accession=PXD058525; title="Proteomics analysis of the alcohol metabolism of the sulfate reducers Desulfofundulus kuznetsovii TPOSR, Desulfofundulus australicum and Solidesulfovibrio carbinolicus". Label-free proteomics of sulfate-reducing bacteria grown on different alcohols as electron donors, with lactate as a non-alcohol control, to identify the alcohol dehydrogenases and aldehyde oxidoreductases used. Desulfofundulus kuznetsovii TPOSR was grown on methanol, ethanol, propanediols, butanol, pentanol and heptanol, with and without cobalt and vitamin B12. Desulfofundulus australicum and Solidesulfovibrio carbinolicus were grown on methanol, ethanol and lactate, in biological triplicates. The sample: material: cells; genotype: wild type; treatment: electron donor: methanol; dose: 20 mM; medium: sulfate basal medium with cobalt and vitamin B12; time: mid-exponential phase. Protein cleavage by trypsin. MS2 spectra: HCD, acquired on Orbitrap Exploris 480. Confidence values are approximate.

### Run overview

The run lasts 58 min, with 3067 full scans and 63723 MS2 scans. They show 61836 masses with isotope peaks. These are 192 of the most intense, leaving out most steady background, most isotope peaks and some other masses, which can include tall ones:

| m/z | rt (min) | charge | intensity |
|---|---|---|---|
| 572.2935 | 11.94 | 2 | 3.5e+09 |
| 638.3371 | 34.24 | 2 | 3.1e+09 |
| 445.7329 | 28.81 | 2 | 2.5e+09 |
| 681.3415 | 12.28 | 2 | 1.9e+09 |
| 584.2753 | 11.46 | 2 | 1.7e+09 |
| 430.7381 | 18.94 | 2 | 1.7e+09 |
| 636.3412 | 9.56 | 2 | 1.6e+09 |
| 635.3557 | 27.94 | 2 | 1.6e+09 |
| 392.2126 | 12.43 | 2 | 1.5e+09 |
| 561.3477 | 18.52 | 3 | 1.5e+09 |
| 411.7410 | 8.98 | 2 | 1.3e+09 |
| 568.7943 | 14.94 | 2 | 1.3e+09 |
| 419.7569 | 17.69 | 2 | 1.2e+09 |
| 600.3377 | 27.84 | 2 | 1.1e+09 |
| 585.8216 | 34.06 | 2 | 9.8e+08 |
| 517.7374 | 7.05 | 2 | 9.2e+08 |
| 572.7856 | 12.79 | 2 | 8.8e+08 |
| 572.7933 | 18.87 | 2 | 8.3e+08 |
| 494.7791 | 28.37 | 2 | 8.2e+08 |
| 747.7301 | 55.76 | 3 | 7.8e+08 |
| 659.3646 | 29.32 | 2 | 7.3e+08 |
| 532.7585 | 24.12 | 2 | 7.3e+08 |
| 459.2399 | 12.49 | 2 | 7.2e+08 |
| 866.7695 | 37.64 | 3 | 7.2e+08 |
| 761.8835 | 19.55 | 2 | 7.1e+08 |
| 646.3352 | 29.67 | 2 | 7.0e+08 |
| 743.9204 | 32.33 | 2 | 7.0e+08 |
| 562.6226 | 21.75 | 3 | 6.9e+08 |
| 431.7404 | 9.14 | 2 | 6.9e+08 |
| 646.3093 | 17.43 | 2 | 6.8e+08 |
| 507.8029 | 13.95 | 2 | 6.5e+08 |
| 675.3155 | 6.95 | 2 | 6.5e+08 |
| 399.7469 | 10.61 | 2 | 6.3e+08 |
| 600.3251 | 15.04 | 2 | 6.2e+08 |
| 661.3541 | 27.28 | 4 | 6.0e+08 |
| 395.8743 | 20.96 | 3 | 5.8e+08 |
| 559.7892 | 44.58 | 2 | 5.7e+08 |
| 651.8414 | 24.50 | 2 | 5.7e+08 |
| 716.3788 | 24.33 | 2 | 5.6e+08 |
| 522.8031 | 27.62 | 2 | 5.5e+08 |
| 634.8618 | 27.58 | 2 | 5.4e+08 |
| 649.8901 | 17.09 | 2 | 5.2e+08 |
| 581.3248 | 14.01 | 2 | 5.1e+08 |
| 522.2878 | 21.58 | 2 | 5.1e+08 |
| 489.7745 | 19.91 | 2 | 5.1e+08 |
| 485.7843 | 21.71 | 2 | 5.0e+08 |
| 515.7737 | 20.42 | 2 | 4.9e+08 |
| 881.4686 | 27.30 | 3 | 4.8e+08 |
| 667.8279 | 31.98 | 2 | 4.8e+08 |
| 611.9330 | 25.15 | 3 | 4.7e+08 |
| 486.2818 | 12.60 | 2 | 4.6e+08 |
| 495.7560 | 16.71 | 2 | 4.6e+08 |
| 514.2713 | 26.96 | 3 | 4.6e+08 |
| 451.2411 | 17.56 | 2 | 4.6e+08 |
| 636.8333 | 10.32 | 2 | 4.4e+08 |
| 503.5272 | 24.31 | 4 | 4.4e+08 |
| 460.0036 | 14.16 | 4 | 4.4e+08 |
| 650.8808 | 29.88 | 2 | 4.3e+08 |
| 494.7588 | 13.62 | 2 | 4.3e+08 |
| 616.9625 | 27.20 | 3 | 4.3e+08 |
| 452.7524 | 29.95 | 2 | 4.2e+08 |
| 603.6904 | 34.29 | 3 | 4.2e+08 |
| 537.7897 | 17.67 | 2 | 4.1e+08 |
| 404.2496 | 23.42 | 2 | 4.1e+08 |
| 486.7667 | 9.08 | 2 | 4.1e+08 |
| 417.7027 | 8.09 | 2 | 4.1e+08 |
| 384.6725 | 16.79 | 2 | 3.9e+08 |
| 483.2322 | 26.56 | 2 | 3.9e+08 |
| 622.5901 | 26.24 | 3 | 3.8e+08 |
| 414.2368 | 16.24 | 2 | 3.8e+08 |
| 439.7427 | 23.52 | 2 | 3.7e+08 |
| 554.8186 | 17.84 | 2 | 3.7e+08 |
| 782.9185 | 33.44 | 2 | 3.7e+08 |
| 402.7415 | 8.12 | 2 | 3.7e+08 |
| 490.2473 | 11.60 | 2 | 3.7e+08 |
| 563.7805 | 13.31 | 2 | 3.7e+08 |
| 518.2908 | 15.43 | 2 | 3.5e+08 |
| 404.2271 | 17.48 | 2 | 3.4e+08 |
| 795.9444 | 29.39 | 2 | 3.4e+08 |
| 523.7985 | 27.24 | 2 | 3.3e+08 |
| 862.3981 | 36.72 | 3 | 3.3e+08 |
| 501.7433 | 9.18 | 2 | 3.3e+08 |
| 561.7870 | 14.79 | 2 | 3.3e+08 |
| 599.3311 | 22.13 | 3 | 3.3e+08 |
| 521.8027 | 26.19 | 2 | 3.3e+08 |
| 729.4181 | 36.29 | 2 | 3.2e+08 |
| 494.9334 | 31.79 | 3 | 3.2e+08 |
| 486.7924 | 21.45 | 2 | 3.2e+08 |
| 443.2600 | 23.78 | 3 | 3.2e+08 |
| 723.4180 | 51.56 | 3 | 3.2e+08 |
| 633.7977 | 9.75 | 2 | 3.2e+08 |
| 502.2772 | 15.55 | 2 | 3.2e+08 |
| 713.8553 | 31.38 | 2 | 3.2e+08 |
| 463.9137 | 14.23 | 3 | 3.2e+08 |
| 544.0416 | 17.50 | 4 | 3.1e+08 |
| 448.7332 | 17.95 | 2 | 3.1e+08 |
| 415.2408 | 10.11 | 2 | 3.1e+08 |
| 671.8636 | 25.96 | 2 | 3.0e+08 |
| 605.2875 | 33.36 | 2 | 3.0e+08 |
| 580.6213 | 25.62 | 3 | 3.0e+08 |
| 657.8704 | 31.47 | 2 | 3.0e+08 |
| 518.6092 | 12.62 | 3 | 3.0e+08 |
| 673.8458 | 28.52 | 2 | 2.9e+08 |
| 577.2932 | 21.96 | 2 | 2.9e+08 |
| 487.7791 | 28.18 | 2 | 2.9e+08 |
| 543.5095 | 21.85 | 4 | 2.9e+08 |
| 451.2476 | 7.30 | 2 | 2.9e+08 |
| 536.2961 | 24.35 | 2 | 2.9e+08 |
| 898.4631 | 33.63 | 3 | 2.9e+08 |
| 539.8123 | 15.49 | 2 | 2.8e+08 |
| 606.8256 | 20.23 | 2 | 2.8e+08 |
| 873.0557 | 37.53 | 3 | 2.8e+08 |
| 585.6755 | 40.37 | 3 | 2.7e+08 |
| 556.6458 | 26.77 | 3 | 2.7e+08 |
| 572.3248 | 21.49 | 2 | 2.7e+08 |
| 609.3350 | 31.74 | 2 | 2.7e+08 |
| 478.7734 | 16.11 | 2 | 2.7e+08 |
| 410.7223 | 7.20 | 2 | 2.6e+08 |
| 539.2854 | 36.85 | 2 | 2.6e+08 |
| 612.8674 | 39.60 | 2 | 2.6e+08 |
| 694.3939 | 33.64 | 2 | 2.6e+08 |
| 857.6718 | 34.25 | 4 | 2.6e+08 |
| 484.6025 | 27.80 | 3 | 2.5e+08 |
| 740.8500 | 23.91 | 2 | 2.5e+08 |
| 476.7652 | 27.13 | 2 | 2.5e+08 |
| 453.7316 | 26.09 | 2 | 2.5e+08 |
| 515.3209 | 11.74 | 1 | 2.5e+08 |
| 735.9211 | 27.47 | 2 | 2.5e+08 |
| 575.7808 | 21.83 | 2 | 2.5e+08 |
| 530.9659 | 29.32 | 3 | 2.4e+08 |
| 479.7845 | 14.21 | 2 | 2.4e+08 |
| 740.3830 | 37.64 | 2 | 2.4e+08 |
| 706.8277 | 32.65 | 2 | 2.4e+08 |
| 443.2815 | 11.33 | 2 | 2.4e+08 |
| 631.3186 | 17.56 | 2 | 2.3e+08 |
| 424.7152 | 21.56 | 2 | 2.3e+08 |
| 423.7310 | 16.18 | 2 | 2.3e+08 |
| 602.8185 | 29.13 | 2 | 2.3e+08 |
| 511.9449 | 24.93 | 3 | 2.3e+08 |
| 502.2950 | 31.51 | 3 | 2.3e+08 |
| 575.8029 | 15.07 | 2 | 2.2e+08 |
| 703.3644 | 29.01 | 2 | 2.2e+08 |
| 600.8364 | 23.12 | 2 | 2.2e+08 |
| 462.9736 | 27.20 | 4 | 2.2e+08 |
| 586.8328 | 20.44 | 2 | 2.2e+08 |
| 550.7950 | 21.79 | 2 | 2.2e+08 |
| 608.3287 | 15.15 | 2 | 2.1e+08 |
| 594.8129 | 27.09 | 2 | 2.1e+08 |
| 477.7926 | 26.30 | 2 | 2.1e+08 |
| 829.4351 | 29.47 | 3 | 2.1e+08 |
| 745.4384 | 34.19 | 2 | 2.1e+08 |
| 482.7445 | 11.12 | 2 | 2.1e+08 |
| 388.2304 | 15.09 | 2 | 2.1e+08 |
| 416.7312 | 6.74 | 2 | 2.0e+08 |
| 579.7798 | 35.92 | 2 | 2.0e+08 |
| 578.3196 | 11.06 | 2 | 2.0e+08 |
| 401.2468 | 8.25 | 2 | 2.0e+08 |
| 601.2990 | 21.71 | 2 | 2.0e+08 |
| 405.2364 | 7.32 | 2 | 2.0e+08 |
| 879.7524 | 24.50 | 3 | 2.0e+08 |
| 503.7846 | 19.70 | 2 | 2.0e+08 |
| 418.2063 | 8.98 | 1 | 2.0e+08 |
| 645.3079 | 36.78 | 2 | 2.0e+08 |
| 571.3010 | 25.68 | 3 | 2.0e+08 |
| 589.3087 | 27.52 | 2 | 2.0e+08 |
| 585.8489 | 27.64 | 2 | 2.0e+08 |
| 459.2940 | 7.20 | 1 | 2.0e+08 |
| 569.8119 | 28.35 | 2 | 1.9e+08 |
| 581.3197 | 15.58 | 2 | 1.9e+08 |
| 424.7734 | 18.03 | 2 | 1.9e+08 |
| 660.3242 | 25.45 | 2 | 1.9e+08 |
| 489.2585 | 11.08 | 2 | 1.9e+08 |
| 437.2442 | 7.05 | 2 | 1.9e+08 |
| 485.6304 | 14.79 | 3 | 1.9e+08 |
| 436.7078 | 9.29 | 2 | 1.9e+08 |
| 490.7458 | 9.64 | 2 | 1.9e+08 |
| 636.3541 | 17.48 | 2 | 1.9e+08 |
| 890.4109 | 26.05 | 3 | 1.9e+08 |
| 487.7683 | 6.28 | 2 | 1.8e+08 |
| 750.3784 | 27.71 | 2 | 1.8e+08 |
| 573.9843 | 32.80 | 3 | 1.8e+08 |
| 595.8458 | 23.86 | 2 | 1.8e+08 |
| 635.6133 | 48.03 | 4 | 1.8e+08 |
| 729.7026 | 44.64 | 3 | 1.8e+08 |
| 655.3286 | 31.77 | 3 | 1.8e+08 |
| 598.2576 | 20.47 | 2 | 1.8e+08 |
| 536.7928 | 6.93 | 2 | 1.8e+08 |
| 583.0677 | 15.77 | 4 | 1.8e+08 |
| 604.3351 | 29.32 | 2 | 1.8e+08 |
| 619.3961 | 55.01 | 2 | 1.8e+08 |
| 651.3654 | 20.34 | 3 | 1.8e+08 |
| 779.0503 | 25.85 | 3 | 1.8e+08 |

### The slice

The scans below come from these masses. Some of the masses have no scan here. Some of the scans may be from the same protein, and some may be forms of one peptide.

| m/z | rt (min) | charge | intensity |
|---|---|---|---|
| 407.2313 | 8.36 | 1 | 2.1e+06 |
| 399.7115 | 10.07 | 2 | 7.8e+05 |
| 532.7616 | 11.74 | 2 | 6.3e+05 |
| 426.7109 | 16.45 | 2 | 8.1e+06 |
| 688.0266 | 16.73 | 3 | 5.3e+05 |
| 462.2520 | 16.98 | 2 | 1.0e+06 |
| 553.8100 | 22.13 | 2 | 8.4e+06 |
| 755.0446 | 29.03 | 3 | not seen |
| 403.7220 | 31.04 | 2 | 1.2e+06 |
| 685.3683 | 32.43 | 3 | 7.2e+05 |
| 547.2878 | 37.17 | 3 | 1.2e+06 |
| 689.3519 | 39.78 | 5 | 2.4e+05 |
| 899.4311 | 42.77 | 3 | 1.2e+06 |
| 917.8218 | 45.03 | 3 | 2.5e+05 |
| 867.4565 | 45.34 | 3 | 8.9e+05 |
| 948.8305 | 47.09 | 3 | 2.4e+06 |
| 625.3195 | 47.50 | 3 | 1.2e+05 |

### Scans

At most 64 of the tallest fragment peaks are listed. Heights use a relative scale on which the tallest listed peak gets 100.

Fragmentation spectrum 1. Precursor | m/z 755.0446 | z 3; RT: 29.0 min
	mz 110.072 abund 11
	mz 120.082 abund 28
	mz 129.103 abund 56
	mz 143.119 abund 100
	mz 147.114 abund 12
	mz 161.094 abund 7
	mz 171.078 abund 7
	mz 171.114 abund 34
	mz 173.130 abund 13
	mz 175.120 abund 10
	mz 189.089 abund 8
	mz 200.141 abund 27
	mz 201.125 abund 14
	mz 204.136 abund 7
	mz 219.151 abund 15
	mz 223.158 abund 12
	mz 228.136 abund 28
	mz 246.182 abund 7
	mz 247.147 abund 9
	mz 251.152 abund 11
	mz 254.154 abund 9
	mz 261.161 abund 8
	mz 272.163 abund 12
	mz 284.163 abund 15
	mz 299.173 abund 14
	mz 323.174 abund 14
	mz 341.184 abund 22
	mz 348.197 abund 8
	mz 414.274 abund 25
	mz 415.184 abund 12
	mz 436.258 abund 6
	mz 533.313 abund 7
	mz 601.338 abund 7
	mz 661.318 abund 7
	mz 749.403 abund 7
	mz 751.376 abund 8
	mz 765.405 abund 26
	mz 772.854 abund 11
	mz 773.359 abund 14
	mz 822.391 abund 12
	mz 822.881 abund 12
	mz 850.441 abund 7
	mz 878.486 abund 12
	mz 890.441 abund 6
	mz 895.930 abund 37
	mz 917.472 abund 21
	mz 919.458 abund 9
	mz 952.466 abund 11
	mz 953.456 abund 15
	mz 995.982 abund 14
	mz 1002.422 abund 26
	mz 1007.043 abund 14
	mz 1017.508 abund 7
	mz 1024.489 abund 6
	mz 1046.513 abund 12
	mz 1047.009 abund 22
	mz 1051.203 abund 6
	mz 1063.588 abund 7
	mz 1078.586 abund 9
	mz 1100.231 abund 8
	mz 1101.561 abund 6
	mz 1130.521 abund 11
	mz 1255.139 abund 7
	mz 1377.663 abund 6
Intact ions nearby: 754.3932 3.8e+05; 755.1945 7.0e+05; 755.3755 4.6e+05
Identified fragments: none made
Peptide candidates: unknown

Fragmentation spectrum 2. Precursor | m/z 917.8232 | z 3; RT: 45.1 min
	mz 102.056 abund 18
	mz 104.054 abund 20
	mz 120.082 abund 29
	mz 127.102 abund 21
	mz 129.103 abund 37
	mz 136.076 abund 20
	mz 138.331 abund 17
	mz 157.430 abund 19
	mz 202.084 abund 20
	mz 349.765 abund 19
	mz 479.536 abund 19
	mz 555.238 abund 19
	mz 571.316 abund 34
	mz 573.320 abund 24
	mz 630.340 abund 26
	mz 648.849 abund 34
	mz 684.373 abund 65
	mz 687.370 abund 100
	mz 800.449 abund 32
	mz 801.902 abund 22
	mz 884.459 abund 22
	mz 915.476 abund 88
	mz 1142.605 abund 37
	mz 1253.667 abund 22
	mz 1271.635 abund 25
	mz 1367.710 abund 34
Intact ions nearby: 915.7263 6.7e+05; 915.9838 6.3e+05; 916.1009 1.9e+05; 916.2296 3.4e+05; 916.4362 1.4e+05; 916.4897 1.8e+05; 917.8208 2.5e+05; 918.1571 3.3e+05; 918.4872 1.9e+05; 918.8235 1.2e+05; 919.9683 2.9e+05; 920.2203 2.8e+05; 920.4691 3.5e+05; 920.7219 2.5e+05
Identified fragments: 687.370 [y7] | 915.476 [y9] | 684.373 [b13^2+] | 1142.605 [y11] | 1367.710 [b13] | 571.316 [b5] | 648.849 [b12^2+] | 800.449 [y8] | 630.340 [y6] | 1271.635 [y12] | 573.320 [y5] | 104.054 [immonium M] | 102.056 [a1]
Peptide candidates:
  ETIARPGVTLEEAIENIDIGGPAMVR [90%]
From: Bifunctional purine biosynthesis protein PurH (purH, A0A1M5ARQ3, Desulfofundulus australicus)

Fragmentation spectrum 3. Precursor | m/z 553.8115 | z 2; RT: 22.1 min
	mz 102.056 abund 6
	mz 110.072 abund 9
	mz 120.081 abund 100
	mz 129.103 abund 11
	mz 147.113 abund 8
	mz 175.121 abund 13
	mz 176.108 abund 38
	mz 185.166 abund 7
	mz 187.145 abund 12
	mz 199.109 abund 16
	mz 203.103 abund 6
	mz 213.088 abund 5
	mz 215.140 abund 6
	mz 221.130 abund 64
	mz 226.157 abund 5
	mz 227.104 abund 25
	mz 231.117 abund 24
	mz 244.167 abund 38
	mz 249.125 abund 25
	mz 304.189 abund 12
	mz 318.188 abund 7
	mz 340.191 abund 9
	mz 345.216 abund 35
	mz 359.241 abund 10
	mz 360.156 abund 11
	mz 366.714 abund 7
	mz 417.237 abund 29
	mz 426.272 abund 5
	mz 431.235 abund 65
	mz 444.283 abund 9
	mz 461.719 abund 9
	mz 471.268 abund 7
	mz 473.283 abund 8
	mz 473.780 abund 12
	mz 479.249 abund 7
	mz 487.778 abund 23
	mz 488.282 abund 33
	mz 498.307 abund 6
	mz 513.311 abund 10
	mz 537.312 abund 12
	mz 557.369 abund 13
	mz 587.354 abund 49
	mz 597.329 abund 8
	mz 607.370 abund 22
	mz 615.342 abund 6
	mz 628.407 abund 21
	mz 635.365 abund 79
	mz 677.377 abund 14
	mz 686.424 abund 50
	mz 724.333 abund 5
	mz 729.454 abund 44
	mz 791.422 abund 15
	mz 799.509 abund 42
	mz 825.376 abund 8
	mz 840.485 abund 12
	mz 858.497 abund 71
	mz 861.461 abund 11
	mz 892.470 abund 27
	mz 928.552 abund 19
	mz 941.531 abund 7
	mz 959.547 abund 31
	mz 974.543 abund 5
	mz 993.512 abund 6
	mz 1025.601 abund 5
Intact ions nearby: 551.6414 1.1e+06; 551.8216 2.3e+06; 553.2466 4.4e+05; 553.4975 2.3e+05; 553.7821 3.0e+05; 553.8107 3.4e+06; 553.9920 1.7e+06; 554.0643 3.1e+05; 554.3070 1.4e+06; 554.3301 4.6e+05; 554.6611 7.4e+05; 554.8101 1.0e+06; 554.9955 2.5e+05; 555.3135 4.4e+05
Identified fragments: 120.081 [immonium F] | 858.497 [y8] | 221.130 [a2] | 729.454 [y7] | 244.167 [y2] | 345.216 [y3] | 959.547 [y9] | 249.125 [b2] | 231.117 [b2-H2O] | 628.407 [y6] | 557.369 [y5] | 840.485 [y8-H2O] | 129.103 [y1-H2O] | 360.156 [b3-H2O] | 444.283 [y4] | 147.113 [y1] | 941.531 [y9-H2O] | 471.268 [y9-H2O^2+] | 102.056 [immonium E] | 426.272 [y4-H2O] | 226.157 [y2-H2O]
Peptide candidates:
  FTETALVTPK [99%]
From: Adenylyl-sulfate reductase subunit beta (aprB, A0A4P6HNY9, Solidesulfovibrio carbinolicus)

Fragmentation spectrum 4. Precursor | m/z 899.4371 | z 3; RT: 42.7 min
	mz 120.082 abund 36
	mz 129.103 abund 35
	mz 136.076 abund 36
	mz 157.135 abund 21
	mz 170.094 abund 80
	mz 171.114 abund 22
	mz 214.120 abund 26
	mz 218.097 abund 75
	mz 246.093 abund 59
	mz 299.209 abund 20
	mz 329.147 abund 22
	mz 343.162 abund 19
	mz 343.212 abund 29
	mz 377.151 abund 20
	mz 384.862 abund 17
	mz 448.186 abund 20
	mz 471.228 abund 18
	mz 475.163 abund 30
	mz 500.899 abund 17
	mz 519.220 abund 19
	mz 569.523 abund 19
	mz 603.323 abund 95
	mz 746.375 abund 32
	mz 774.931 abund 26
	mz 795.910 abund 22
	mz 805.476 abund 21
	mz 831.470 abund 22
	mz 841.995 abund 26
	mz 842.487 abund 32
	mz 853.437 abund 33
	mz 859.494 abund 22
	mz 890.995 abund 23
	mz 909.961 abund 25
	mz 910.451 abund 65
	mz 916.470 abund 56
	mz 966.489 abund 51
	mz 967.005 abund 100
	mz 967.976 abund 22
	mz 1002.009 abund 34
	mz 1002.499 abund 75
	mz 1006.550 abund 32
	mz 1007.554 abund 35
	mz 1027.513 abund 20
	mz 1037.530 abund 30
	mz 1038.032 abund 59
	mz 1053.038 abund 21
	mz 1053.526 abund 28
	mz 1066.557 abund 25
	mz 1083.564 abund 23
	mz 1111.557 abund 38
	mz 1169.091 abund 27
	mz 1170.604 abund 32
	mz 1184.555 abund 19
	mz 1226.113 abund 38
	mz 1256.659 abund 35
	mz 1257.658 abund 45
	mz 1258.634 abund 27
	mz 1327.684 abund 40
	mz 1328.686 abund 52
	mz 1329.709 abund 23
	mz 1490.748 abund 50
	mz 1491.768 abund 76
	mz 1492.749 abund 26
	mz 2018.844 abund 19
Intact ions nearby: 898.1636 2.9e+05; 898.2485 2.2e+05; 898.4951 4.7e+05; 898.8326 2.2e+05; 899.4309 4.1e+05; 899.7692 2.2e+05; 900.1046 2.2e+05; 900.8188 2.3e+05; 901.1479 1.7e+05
Identified fragments: 603.323 [y5] | 218.097 [a2] | 246.093 [b2] | 1038.032 [y18^2+ 13C] | 1328.686 [y11 13C] | 966.489 [y16^2+] | 1490.748 [y12] | 1257.658 [y10 13C] | 1327.684 [y11] | 136.076 [immonium Y] | 120.082 [immonium F] | 1256.659 [y10] | 1007.554 [y8 13C] | 1002.009 [y17^2+] | 1006.550 [y8] | 475.163 [b4] | 1037.530 [y18^2+] | 343.212 [y3] | 329.147 [int NDV] | 448.186 [int NDFA] | 343.162 [int IND]
Peptide candidates:
  NMNDFAAINDVYASYFQKPYPAR isolated at M+1 [95%]
From: Reactive intermediate/imine deaminase (C3Y92_17135, A0A4V0YR79, Solidesulfovibrio carbinolicus)

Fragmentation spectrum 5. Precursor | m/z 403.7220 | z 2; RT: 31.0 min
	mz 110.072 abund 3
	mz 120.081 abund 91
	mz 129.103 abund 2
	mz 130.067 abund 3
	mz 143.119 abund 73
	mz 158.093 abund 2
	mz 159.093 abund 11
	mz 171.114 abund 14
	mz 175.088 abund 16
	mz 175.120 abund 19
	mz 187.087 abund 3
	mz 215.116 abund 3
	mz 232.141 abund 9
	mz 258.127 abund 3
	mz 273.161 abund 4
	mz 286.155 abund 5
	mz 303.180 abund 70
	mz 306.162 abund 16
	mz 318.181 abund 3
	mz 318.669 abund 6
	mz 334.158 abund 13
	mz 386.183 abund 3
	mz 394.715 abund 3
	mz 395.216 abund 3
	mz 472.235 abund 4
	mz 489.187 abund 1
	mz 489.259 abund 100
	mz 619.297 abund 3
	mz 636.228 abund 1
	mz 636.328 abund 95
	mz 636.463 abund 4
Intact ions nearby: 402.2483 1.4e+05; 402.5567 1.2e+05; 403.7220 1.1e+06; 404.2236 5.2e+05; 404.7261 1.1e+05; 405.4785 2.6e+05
Identified fragments: 489.259 [y4] | 636.328 [y5] | 120.081 [immonium F] | 143.119 [a2] | 303.180 [y3] | 175.120 [y1] | 306.162 [int FW-CO] | 171.114 [b2] | 334.158 [int FW] | 159.093 [immonium W] | 232.141 [y2] | 318.669 [y5^2+] | 286.155 [y3-NH3] | 472.235 [y4-NH3] | 318.181 [b3] | 394.715 [parent-H2O^2+] | 215.116 [y2-NH3] | 619.297 [y5-NH3] | 258.127 [int WA] | 158.093 [y1-NH3]
Peptide candidates:
  GLFWAGR [99%]
From: UDP-N-acetylenolpyruvoylglucosamine reductase (murB, A0A4P6HI21, Solidesulfovibrio carbinolicus)

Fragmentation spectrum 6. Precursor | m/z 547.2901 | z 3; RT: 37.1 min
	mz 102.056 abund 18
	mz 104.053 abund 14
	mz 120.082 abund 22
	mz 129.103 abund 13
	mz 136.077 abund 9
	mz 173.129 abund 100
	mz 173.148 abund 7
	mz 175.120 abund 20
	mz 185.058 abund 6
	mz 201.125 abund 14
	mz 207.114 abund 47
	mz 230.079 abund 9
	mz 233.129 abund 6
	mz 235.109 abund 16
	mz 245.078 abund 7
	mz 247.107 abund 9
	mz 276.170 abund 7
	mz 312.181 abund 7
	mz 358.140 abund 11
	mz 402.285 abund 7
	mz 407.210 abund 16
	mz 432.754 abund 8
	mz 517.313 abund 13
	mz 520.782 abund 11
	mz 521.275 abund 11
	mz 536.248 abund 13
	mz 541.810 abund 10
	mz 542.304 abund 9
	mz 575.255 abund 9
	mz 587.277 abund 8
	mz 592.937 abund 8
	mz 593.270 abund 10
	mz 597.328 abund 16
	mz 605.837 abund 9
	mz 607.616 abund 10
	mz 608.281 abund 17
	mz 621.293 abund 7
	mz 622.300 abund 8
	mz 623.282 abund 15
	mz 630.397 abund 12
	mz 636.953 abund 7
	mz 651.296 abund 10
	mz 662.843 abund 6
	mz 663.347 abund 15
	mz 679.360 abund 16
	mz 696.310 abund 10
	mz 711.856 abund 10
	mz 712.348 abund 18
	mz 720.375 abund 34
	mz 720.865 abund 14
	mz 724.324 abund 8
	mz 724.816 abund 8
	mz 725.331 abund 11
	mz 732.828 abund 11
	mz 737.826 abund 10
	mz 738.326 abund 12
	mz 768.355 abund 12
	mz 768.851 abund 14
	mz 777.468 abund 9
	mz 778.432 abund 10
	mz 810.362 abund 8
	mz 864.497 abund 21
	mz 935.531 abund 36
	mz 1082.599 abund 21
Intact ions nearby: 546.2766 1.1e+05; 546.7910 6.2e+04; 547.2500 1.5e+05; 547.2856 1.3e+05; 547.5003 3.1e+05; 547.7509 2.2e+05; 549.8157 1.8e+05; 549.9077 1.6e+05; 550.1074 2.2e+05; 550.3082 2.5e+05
Identified fragments: none made
Peptide candidates: unassigned

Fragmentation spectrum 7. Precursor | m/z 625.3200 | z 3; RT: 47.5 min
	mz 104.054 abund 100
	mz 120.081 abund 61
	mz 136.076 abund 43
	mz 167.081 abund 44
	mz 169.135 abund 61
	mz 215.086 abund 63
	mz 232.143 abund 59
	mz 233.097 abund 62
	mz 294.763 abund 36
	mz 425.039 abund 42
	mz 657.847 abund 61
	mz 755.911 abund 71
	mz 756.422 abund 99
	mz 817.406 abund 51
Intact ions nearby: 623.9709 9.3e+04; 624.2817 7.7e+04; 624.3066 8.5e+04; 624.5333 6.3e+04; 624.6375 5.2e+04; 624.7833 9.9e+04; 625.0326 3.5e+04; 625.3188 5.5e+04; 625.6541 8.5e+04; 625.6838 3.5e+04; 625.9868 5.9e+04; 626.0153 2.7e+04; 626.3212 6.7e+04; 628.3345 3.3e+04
Identified fragments: 104.054 [immonium M] | 755.911 [y14^2+] | 215.086 [b2-H2O] | 233.097 [b2] | 657.847 [y12^2+] | 120.081 [immonium F] | 232.143 [y2] | 817.406 [y7]
Peptide candidates:
  MTMPVALEALHSFVDGR [90%]
From: Chloramphenicol acetyltransferase (C3Y92_01490, A0A4P6HG01, Solidesulfovibrio carbinolicus)

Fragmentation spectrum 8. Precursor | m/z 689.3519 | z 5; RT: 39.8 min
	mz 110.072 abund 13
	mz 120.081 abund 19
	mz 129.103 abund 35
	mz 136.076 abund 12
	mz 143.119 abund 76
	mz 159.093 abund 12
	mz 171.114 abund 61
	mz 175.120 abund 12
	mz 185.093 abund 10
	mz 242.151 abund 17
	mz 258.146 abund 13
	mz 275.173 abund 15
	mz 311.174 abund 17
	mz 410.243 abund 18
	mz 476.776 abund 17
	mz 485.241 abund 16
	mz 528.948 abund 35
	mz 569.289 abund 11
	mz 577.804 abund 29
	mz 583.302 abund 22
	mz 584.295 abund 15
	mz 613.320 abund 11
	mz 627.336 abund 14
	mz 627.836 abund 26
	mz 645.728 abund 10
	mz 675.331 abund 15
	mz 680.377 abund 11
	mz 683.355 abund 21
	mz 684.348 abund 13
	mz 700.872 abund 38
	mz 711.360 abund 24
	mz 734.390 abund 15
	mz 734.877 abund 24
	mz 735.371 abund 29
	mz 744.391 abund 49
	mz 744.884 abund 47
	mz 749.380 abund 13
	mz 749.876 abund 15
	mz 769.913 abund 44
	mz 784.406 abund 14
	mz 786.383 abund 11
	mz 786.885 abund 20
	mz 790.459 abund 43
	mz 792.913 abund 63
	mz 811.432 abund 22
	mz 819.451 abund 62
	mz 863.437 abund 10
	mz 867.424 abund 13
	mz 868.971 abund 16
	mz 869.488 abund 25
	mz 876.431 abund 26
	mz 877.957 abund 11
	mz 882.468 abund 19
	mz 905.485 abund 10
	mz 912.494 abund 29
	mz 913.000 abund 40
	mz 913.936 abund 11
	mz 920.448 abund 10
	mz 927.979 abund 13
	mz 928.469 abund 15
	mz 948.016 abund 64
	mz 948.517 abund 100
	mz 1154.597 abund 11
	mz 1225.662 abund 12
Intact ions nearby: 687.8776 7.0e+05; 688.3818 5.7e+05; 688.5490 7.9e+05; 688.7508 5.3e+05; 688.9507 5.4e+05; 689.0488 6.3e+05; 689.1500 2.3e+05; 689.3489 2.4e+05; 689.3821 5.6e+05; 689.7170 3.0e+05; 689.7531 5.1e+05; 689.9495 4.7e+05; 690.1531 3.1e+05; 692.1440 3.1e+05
Identified fragments: none made
Peptide candidates: no reliable match

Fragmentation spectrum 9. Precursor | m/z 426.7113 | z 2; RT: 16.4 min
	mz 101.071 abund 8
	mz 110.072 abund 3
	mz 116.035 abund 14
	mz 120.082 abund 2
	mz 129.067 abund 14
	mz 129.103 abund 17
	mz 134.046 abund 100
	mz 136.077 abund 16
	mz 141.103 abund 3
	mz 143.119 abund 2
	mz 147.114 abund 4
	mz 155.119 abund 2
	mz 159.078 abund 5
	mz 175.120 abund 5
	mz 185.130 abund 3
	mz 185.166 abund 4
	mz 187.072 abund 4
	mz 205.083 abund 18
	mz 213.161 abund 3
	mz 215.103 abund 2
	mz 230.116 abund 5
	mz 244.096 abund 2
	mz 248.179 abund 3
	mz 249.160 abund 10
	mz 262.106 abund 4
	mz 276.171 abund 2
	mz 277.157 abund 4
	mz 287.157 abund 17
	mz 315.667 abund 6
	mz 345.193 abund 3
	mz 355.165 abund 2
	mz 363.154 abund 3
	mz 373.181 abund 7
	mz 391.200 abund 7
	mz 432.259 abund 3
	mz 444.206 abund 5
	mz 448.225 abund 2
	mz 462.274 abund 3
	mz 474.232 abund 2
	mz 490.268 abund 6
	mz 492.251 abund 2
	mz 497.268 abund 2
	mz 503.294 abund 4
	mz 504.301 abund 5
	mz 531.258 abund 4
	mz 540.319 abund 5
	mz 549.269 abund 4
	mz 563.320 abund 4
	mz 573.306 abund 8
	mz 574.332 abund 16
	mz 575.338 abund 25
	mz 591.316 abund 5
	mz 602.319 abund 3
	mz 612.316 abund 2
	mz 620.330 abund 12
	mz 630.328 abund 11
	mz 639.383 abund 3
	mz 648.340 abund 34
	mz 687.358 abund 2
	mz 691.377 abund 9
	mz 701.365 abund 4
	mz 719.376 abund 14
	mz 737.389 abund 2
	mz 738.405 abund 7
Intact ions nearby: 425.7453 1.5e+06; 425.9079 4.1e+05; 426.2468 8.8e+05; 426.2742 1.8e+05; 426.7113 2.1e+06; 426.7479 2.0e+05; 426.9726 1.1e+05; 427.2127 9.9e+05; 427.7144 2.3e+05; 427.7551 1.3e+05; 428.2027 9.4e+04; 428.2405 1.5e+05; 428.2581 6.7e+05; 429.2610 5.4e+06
Identified fragments: 134.046 [y1] | 648.340 [b6] | 205.083 [y2] | 287.157 [b5-H2O^2+] | 116.035 [y1-H2O] | 719.376 [b7] | 129.067 [int GA] | 630.328 [b6-H2O] | 691.377 [a7] | 573.306 [b5-H2O] | 101.071 [int GA-CO] | 391.200 [b3] | 315.667 [b6-H2O^2+] | 490.268 [b4] | 159.078 [int TG] | 230.116 [int TGA] | 444.206 [y5-H2O] | 591.316 [b5] | 701.365 [b7-H2O] | 563.320 [a5] | 262.106 [y3] | 187.072 [y2-H2O] | 363.154 [y4] | 462.274 [a4] | 248.179 [a2] | 244.096 [y3-H2O] | 276.171 [b2] | 120.082 [immonium F] | 215.103 [int DV]
Peptide candidates:
  KFDVTGAD [99%]
From: Adenylyl-sulfate reductase subunit beta (aprB, A0A4P6HNY9, Solidesulfovibrio carbinolicus)

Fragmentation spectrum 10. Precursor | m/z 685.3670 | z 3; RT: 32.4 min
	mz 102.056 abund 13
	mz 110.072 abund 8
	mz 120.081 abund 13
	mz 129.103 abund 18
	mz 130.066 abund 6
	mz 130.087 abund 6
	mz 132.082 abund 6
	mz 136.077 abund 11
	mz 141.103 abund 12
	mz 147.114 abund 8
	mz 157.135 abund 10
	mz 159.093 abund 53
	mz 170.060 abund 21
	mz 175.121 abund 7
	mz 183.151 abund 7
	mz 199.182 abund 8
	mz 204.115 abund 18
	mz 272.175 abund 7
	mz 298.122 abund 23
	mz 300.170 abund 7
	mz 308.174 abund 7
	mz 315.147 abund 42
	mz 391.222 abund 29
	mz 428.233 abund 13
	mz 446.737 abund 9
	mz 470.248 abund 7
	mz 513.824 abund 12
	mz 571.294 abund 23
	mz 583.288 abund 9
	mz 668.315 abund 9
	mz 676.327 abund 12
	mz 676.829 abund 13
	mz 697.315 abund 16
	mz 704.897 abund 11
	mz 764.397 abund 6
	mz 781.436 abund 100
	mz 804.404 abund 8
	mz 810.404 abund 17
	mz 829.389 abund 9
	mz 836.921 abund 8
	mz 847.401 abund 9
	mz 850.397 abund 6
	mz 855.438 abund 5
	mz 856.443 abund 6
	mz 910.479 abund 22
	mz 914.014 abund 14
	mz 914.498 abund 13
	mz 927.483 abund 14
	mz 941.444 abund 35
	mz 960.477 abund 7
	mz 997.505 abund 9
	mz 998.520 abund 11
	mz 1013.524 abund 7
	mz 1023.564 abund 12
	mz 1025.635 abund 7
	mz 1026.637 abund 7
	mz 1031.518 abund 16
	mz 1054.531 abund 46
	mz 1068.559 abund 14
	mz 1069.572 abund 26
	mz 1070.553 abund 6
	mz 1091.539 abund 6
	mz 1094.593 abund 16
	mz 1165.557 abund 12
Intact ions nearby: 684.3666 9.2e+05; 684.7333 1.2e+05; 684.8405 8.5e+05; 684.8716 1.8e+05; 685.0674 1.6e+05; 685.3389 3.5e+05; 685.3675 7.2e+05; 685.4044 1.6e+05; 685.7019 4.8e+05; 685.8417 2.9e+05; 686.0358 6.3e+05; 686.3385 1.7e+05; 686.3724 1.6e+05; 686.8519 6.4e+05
Identified fragments: 781.436 [y7] | 391.222 [y7^2+] | 571.294 [y5] | 910.479 [y8] | 129.103 [a2] | 1094.593 [y10] | 1031.518 [b11] | 120.081 [immonium F] | 102.056 [immonium E] | 1023.564 [y9] | 847.401 [b9] | 446.737 [y8-H2O^2+] | 829.389 [b9-H2O] | 110.072 [immonium H] | 1013.524 [b11-H2O] | 960.477 [b10] | 175.121 [y1] | 470.248 [y4] | 764.397 [y7-NH3]
Peptide candidates:
  VGTGQFADALALEPITGHTR [90%]
From: Radical SAM protein (C3Y92_19560, A0A4P6HQB3, Solidesulfovibrio carbinolicus)
Looks chimeric with: WQIMINGESYK [z=2] - 147.114 [y1] | 315.147 [b2] | 428.233 [b3] | 697.315 [y6] | 810.404 [y7] | 941.444 [y8] | 1054.531 [y9]

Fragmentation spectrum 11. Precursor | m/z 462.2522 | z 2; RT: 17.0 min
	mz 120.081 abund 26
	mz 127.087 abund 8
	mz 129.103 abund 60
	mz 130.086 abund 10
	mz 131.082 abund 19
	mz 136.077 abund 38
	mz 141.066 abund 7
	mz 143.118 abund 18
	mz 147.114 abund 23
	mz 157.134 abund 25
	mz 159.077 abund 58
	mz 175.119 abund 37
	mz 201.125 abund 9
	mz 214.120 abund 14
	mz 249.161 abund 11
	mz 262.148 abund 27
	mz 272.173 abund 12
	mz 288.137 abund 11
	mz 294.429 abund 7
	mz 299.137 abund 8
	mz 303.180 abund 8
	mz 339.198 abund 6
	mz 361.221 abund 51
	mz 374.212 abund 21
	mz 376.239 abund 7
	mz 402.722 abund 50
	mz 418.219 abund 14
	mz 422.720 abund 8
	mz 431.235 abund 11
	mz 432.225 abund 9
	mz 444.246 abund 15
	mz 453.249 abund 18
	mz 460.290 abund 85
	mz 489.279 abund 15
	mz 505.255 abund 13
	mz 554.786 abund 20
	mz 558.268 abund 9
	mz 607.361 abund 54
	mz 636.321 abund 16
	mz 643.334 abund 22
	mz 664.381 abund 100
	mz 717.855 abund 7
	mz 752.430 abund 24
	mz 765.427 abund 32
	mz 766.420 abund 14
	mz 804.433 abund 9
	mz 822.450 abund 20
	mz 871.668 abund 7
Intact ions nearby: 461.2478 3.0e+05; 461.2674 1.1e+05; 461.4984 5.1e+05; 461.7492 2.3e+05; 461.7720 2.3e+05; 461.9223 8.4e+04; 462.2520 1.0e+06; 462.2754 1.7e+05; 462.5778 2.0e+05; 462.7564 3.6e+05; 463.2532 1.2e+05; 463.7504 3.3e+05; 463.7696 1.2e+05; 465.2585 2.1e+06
Identified fragments: 664.381 [y6] | 460.290 [y4] | 159.077 [b2] | 607.361 [y5] | 361.221 [y3] | 402.722 [y8-H2O^2+] | 175.119 [y1] | 765.427 [y7] | 262.148 [y2] | 120.081 [immonium F] | 374.212 [y7-H2O^2+] | 822.450 [y8] | 131.082 [a2] | 453.249 [parent-H2O^2+] | 804.433 [y8-H2O] | 299.137 [b4-H2O] | 141.066 [b2-H2O]
Peptide candidates:
  TGTGFVVSR [99%]
From: Serine protease (C3Y92_13655, A0A4P6HQ11, Solidesulfovibrio carbinolicus)

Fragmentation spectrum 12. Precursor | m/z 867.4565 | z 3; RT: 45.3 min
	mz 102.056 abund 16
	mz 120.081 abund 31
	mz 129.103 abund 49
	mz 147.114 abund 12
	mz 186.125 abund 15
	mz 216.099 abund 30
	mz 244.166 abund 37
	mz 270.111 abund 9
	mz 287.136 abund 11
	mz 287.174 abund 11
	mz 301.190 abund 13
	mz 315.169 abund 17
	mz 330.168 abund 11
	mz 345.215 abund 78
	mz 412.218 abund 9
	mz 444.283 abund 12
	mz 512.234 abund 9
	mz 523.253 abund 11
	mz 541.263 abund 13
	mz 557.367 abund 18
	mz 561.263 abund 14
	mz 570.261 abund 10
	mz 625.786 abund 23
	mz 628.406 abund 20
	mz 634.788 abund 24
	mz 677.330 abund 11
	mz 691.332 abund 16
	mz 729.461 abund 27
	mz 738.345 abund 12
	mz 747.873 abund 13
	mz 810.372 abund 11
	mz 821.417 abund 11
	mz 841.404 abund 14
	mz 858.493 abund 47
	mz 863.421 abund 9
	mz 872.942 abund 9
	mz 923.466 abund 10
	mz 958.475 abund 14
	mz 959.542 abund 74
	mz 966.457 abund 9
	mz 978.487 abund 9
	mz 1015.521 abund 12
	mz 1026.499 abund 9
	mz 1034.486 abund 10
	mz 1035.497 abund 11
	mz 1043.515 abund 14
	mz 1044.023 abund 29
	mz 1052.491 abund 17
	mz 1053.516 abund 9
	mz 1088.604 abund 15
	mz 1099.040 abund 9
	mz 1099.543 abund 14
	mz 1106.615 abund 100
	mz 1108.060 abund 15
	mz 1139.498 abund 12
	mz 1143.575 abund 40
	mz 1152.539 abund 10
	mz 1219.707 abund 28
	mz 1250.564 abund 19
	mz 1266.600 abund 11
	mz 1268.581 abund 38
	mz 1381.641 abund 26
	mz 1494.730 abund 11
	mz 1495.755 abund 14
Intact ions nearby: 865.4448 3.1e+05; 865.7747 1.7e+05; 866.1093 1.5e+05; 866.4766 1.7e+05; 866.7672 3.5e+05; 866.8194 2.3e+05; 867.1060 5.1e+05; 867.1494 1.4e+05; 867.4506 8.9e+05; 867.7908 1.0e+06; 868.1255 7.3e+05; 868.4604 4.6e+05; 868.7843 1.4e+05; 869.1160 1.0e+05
Against scan 3, this peptide measures about 1493.74 Da heavier. The peaks in common include that scan's y2, y3, y4, y5, y6, y7, y8 and y9.
Identified fragments: 1106.615 [y10] | 345.215 [y3] | 959.542 [y9] | 129.103 [y1-H2O] | 858.493 [y8] | 1268.581 [b12] | 244.166 [y2] | 120.081 [immonium F] | 1219.707 [y11] | 729.461 [y7] | 1381.641 [b13] | 634.788 [b12^2+] | 625.786 [b12-H2O^2+] | 628.406 [y6] | 1250.564 [b12-H2O] | 557.367 [y5] | 1052.491 [b10] | 315.169 [b3] | 691.332 [b13^2+] | 102.056 [a1] | 186.125 [int GK] | 1088.604 [y10-H2O] | 561.263 [b11-H2O^2+] | 541.263 [b5] | 747.873 [b14^2+] | 147.114 [y1] | 444.283 [y4] | 821.417 [b15^2+] | 523.253 [b5-H2O] | 677.330 [b7-H2O] | 330.168 [int LES] | 1494.730 [b14] | 1035.497 [b10-H2O 13C] | 810.372 [b8] | 287.174 [a3] | 570.261 [b11^2+] | 1034.486 [b10-H2O] | 270.111 [int PGD] | 863.421 [b16-NH3^2+] | 412.218 [b4] | 512.234 [int PGDLE]
Peptide candidates:
  EGKPEPGDLESELLFTETALVTPK [99%]
From: Adenylyl-sulfate reductase subunit beta (aprB, A0A4P6HNY9, Solidesulfovibrio carbinolicus)

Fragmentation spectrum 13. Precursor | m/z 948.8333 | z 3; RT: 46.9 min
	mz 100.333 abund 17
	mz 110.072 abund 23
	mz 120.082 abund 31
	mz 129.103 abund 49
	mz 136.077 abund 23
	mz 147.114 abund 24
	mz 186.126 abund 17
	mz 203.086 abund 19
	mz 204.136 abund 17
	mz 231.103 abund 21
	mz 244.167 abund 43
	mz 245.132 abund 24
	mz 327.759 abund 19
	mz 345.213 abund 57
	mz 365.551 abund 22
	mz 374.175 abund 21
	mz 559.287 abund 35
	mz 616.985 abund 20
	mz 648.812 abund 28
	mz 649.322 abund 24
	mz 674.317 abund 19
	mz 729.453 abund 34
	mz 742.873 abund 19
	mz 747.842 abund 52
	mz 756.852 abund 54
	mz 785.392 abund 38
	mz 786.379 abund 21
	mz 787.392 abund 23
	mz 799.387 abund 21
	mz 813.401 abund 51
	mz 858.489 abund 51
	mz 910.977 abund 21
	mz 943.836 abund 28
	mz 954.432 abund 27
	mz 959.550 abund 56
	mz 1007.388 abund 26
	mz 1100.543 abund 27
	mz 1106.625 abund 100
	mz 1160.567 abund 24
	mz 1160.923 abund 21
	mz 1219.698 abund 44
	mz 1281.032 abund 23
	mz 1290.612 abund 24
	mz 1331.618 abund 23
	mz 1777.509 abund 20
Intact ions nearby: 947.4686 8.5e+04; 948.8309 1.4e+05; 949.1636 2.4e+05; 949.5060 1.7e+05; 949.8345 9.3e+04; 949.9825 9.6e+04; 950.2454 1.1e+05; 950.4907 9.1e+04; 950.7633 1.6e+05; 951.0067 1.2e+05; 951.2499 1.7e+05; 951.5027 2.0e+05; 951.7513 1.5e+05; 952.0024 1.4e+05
Compared with scan 12, the neutral mass is about 244.13 Da heavier. The peaks in common include scan 12's y1, y2, y3, y7, y8, y9, y10 and y11. Moved by the same mass, divided by the ion's charge: scan 12's b3 to 559.287 (b5 here), b5 to 785.392 (b7 here), b12^2+ to 756.852 (b14^2+ here), b13^2+ to 813.401 (b15^2+ here).
Identified fragments: 1106.625 [y10] | 345.213 [y3] | 959.550 [y9] | 756.852 [b14^2+] | 747.842 [b14-H2O^2+] | 813.401 [b15^2+] | 858.489 [y8] | 129.103 [y1-H2O] | 1219.698 [y11] | 244.167 [y2] | 785.392 [b7] | 559.287 [b5] | 729.453 [y7] | 120.082 [immonium F] | 648.812 [b12^2+] | 1100.543 [b20-NH3^2+] | 245.132 [b2] | 147.114 [y1] | 374.175 [b3] | 186.126 [int GK]
Peptide candidates:
  PFEGKPEPGDLESELLFTETALVTPK [99%]
From: Adenylyl-sulfate reductase subunit beta (aprB, A0A4P6HNY9, Solidesulfovibrio carbinolicus)

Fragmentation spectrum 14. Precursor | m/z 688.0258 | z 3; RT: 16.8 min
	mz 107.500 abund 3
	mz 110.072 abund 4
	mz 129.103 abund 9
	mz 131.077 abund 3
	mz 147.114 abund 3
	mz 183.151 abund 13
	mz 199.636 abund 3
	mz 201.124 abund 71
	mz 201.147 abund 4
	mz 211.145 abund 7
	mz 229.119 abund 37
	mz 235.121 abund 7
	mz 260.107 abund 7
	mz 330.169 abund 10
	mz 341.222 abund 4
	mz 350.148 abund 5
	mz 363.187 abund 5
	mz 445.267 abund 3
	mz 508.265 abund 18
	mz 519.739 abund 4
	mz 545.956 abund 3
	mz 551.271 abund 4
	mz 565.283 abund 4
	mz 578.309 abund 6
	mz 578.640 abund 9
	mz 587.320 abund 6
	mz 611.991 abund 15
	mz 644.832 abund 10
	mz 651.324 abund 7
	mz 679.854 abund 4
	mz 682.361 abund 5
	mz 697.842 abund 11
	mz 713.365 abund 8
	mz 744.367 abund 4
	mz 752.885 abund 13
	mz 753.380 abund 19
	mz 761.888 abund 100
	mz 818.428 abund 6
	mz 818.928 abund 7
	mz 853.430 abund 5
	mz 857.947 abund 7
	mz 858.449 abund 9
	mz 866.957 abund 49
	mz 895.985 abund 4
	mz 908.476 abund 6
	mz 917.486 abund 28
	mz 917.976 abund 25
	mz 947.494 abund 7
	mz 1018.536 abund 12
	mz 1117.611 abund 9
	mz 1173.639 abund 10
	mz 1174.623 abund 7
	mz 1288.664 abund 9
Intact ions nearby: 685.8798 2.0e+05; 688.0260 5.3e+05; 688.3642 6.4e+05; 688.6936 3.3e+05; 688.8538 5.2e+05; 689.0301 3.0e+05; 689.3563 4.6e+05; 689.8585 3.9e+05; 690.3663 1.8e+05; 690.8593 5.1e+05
Identified fragments: none made
Peptide candidates: none found

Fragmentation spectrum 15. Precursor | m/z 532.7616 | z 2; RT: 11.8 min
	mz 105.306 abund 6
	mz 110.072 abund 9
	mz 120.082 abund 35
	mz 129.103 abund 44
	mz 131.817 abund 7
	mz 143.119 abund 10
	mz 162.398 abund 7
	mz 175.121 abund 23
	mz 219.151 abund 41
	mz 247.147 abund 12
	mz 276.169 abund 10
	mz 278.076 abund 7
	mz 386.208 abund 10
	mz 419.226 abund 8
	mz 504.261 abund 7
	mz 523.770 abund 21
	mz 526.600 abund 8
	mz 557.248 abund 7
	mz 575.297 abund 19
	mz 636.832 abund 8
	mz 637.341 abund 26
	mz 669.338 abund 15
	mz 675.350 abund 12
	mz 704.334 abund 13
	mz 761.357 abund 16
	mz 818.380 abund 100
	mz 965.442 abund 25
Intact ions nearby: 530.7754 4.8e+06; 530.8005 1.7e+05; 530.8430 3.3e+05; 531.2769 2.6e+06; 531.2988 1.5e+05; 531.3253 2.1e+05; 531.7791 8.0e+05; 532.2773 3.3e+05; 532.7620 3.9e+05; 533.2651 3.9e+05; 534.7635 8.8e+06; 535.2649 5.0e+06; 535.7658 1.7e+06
Identified fragments: 818.380 [y9] | 219.151 [a2] | 120.082 [immonium F] | 965.442 [y10] | 175.121 [y1] | 575.297 [y6] | 761.357 [y8] | 704.334 [y7] | 247.147 [b2] | 276.169 [a3] | 504.261 [y5]
Peptide candidates:
  VFGGEASGGQR [99%]
From: Chloramphenicol acetyltransferase (C3Y92_01490, A0A4P6HG01, Solidesulfovibrio carbinolicus)

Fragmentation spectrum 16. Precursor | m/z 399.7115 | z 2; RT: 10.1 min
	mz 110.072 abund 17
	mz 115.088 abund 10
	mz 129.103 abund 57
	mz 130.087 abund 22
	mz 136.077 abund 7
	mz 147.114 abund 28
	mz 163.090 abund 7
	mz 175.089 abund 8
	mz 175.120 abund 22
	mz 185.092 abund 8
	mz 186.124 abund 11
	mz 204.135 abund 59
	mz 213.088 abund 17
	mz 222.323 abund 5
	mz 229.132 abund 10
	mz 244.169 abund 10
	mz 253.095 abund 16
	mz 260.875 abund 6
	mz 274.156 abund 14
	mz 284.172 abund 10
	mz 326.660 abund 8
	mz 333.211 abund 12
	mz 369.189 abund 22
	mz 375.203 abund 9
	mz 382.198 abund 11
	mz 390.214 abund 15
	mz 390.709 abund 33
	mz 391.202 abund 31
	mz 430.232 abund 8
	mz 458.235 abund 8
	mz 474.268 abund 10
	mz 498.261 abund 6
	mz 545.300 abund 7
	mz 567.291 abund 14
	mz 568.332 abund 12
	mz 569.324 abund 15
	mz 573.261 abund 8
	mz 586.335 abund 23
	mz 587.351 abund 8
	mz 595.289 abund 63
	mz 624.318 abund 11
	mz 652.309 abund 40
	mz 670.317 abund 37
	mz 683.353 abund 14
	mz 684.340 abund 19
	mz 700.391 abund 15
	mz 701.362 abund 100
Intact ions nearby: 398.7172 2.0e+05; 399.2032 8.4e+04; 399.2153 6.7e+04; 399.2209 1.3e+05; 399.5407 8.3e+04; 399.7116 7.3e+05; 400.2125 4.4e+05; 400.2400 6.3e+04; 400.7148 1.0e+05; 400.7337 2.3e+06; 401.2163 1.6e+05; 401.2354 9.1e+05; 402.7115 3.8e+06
Identified fragments: 701.362 [y6] | 595.289 [b5] | 204.135 [y2] | 129.103 [y1-H2O] | 652.309 [b6] | 390.709 [parent-H2O^2+] | 391.202 [parent-NH3^2+] | 147.114 [y1] | 586.335 [y5] | 130.087 [y1-NH3] | 369.189 [b3] | 684.340 [y6-NH3] | 213.088 [b2] | 567.291 [a5] | 683.353 [y6-H2O] | 186.124 [y2-H2O] | 624.318 [a6] | 326.660 [b6^2+] | 185.092 [a2] | 430.232 [y4]
Peptide candidates:
  PDRPEGK [95%]
From: UDP-N-acetylenolpyruvoylglucosamine reductase (murB, A0A4P6HI21, Solidesulfovibrio carbinolicus)

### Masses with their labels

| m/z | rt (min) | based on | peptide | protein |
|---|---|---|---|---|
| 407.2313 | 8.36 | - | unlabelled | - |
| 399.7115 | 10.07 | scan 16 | PDRPEGK | murB |
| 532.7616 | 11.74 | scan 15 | VFGGEASGGQR | Chloramphenicol acetyltransferase (A0A4P6HG01) |
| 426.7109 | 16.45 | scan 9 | KFDVTGAD | aprB |
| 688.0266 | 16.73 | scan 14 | unlabelled | - |
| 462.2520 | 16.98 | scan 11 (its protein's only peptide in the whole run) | TGTGFVVSR | Serine protease (A0A4P6HQ11) (rests on one peptide) |
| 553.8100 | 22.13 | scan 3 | FTETALVTPK | aprB |
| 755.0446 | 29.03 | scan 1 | unlabelled | - |
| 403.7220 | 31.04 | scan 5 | GLFWAGR | murB |
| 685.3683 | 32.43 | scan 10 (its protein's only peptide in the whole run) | VGTGQFADALALEPITGHTR | Radical SAM protein (A0A4P6HQB3) (rests on one peptide) |
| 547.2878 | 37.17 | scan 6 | unlabelled | - |
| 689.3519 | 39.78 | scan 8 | unlabelled | - |
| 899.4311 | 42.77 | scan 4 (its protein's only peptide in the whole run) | NMNDFAAINDVYASYFQKPYPAR isolated at M+1 | Reactive intermediate/imine deaminase (A0A4V0YR79) (rests on one peptide) |
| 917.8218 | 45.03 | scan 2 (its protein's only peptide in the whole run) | ETIARPGVTLEEAIENIDIGGPAMVR | purH (rests on one peptide) |
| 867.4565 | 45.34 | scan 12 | EGKPEPGDLESELLFTETALVTPK | aprB |
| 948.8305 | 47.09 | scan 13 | PFEGKPEPGDLESELLFTETALVTPK | aprB |
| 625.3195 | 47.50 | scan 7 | MTMPVALEALHSFVDGR | Chloramphenicol acetyltransferase (A0A4P6HG01) |

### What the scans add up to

- Scans 3, 9, 12 and 13: 4 peptides of Adenylyl-sulfate reductase subunit beta (aprB, A0A4P6HNY9, Solidesulfovibrio carbinolicus). These scans cover residues 114-139 and 145-152 of its 163 residues.
- Scans 5 and 16: 2 peptides of UDP-N-acetylenolpyruvoylglucosamine reductase (murB, A0A4P6HI21, Solidesulfovibrio carbinolicus). These scans cover residues 82-88 and 154-160 of its 295 residues.
- Scans 7 and 15: 2 peptides of Chloramphenicol acetyltransferase (C3Y92_01490, A0A4P6HG01, Solidesulfovibrio carbinolicus). These scans cover residues 178-194 and 213-223 of its 224 residues.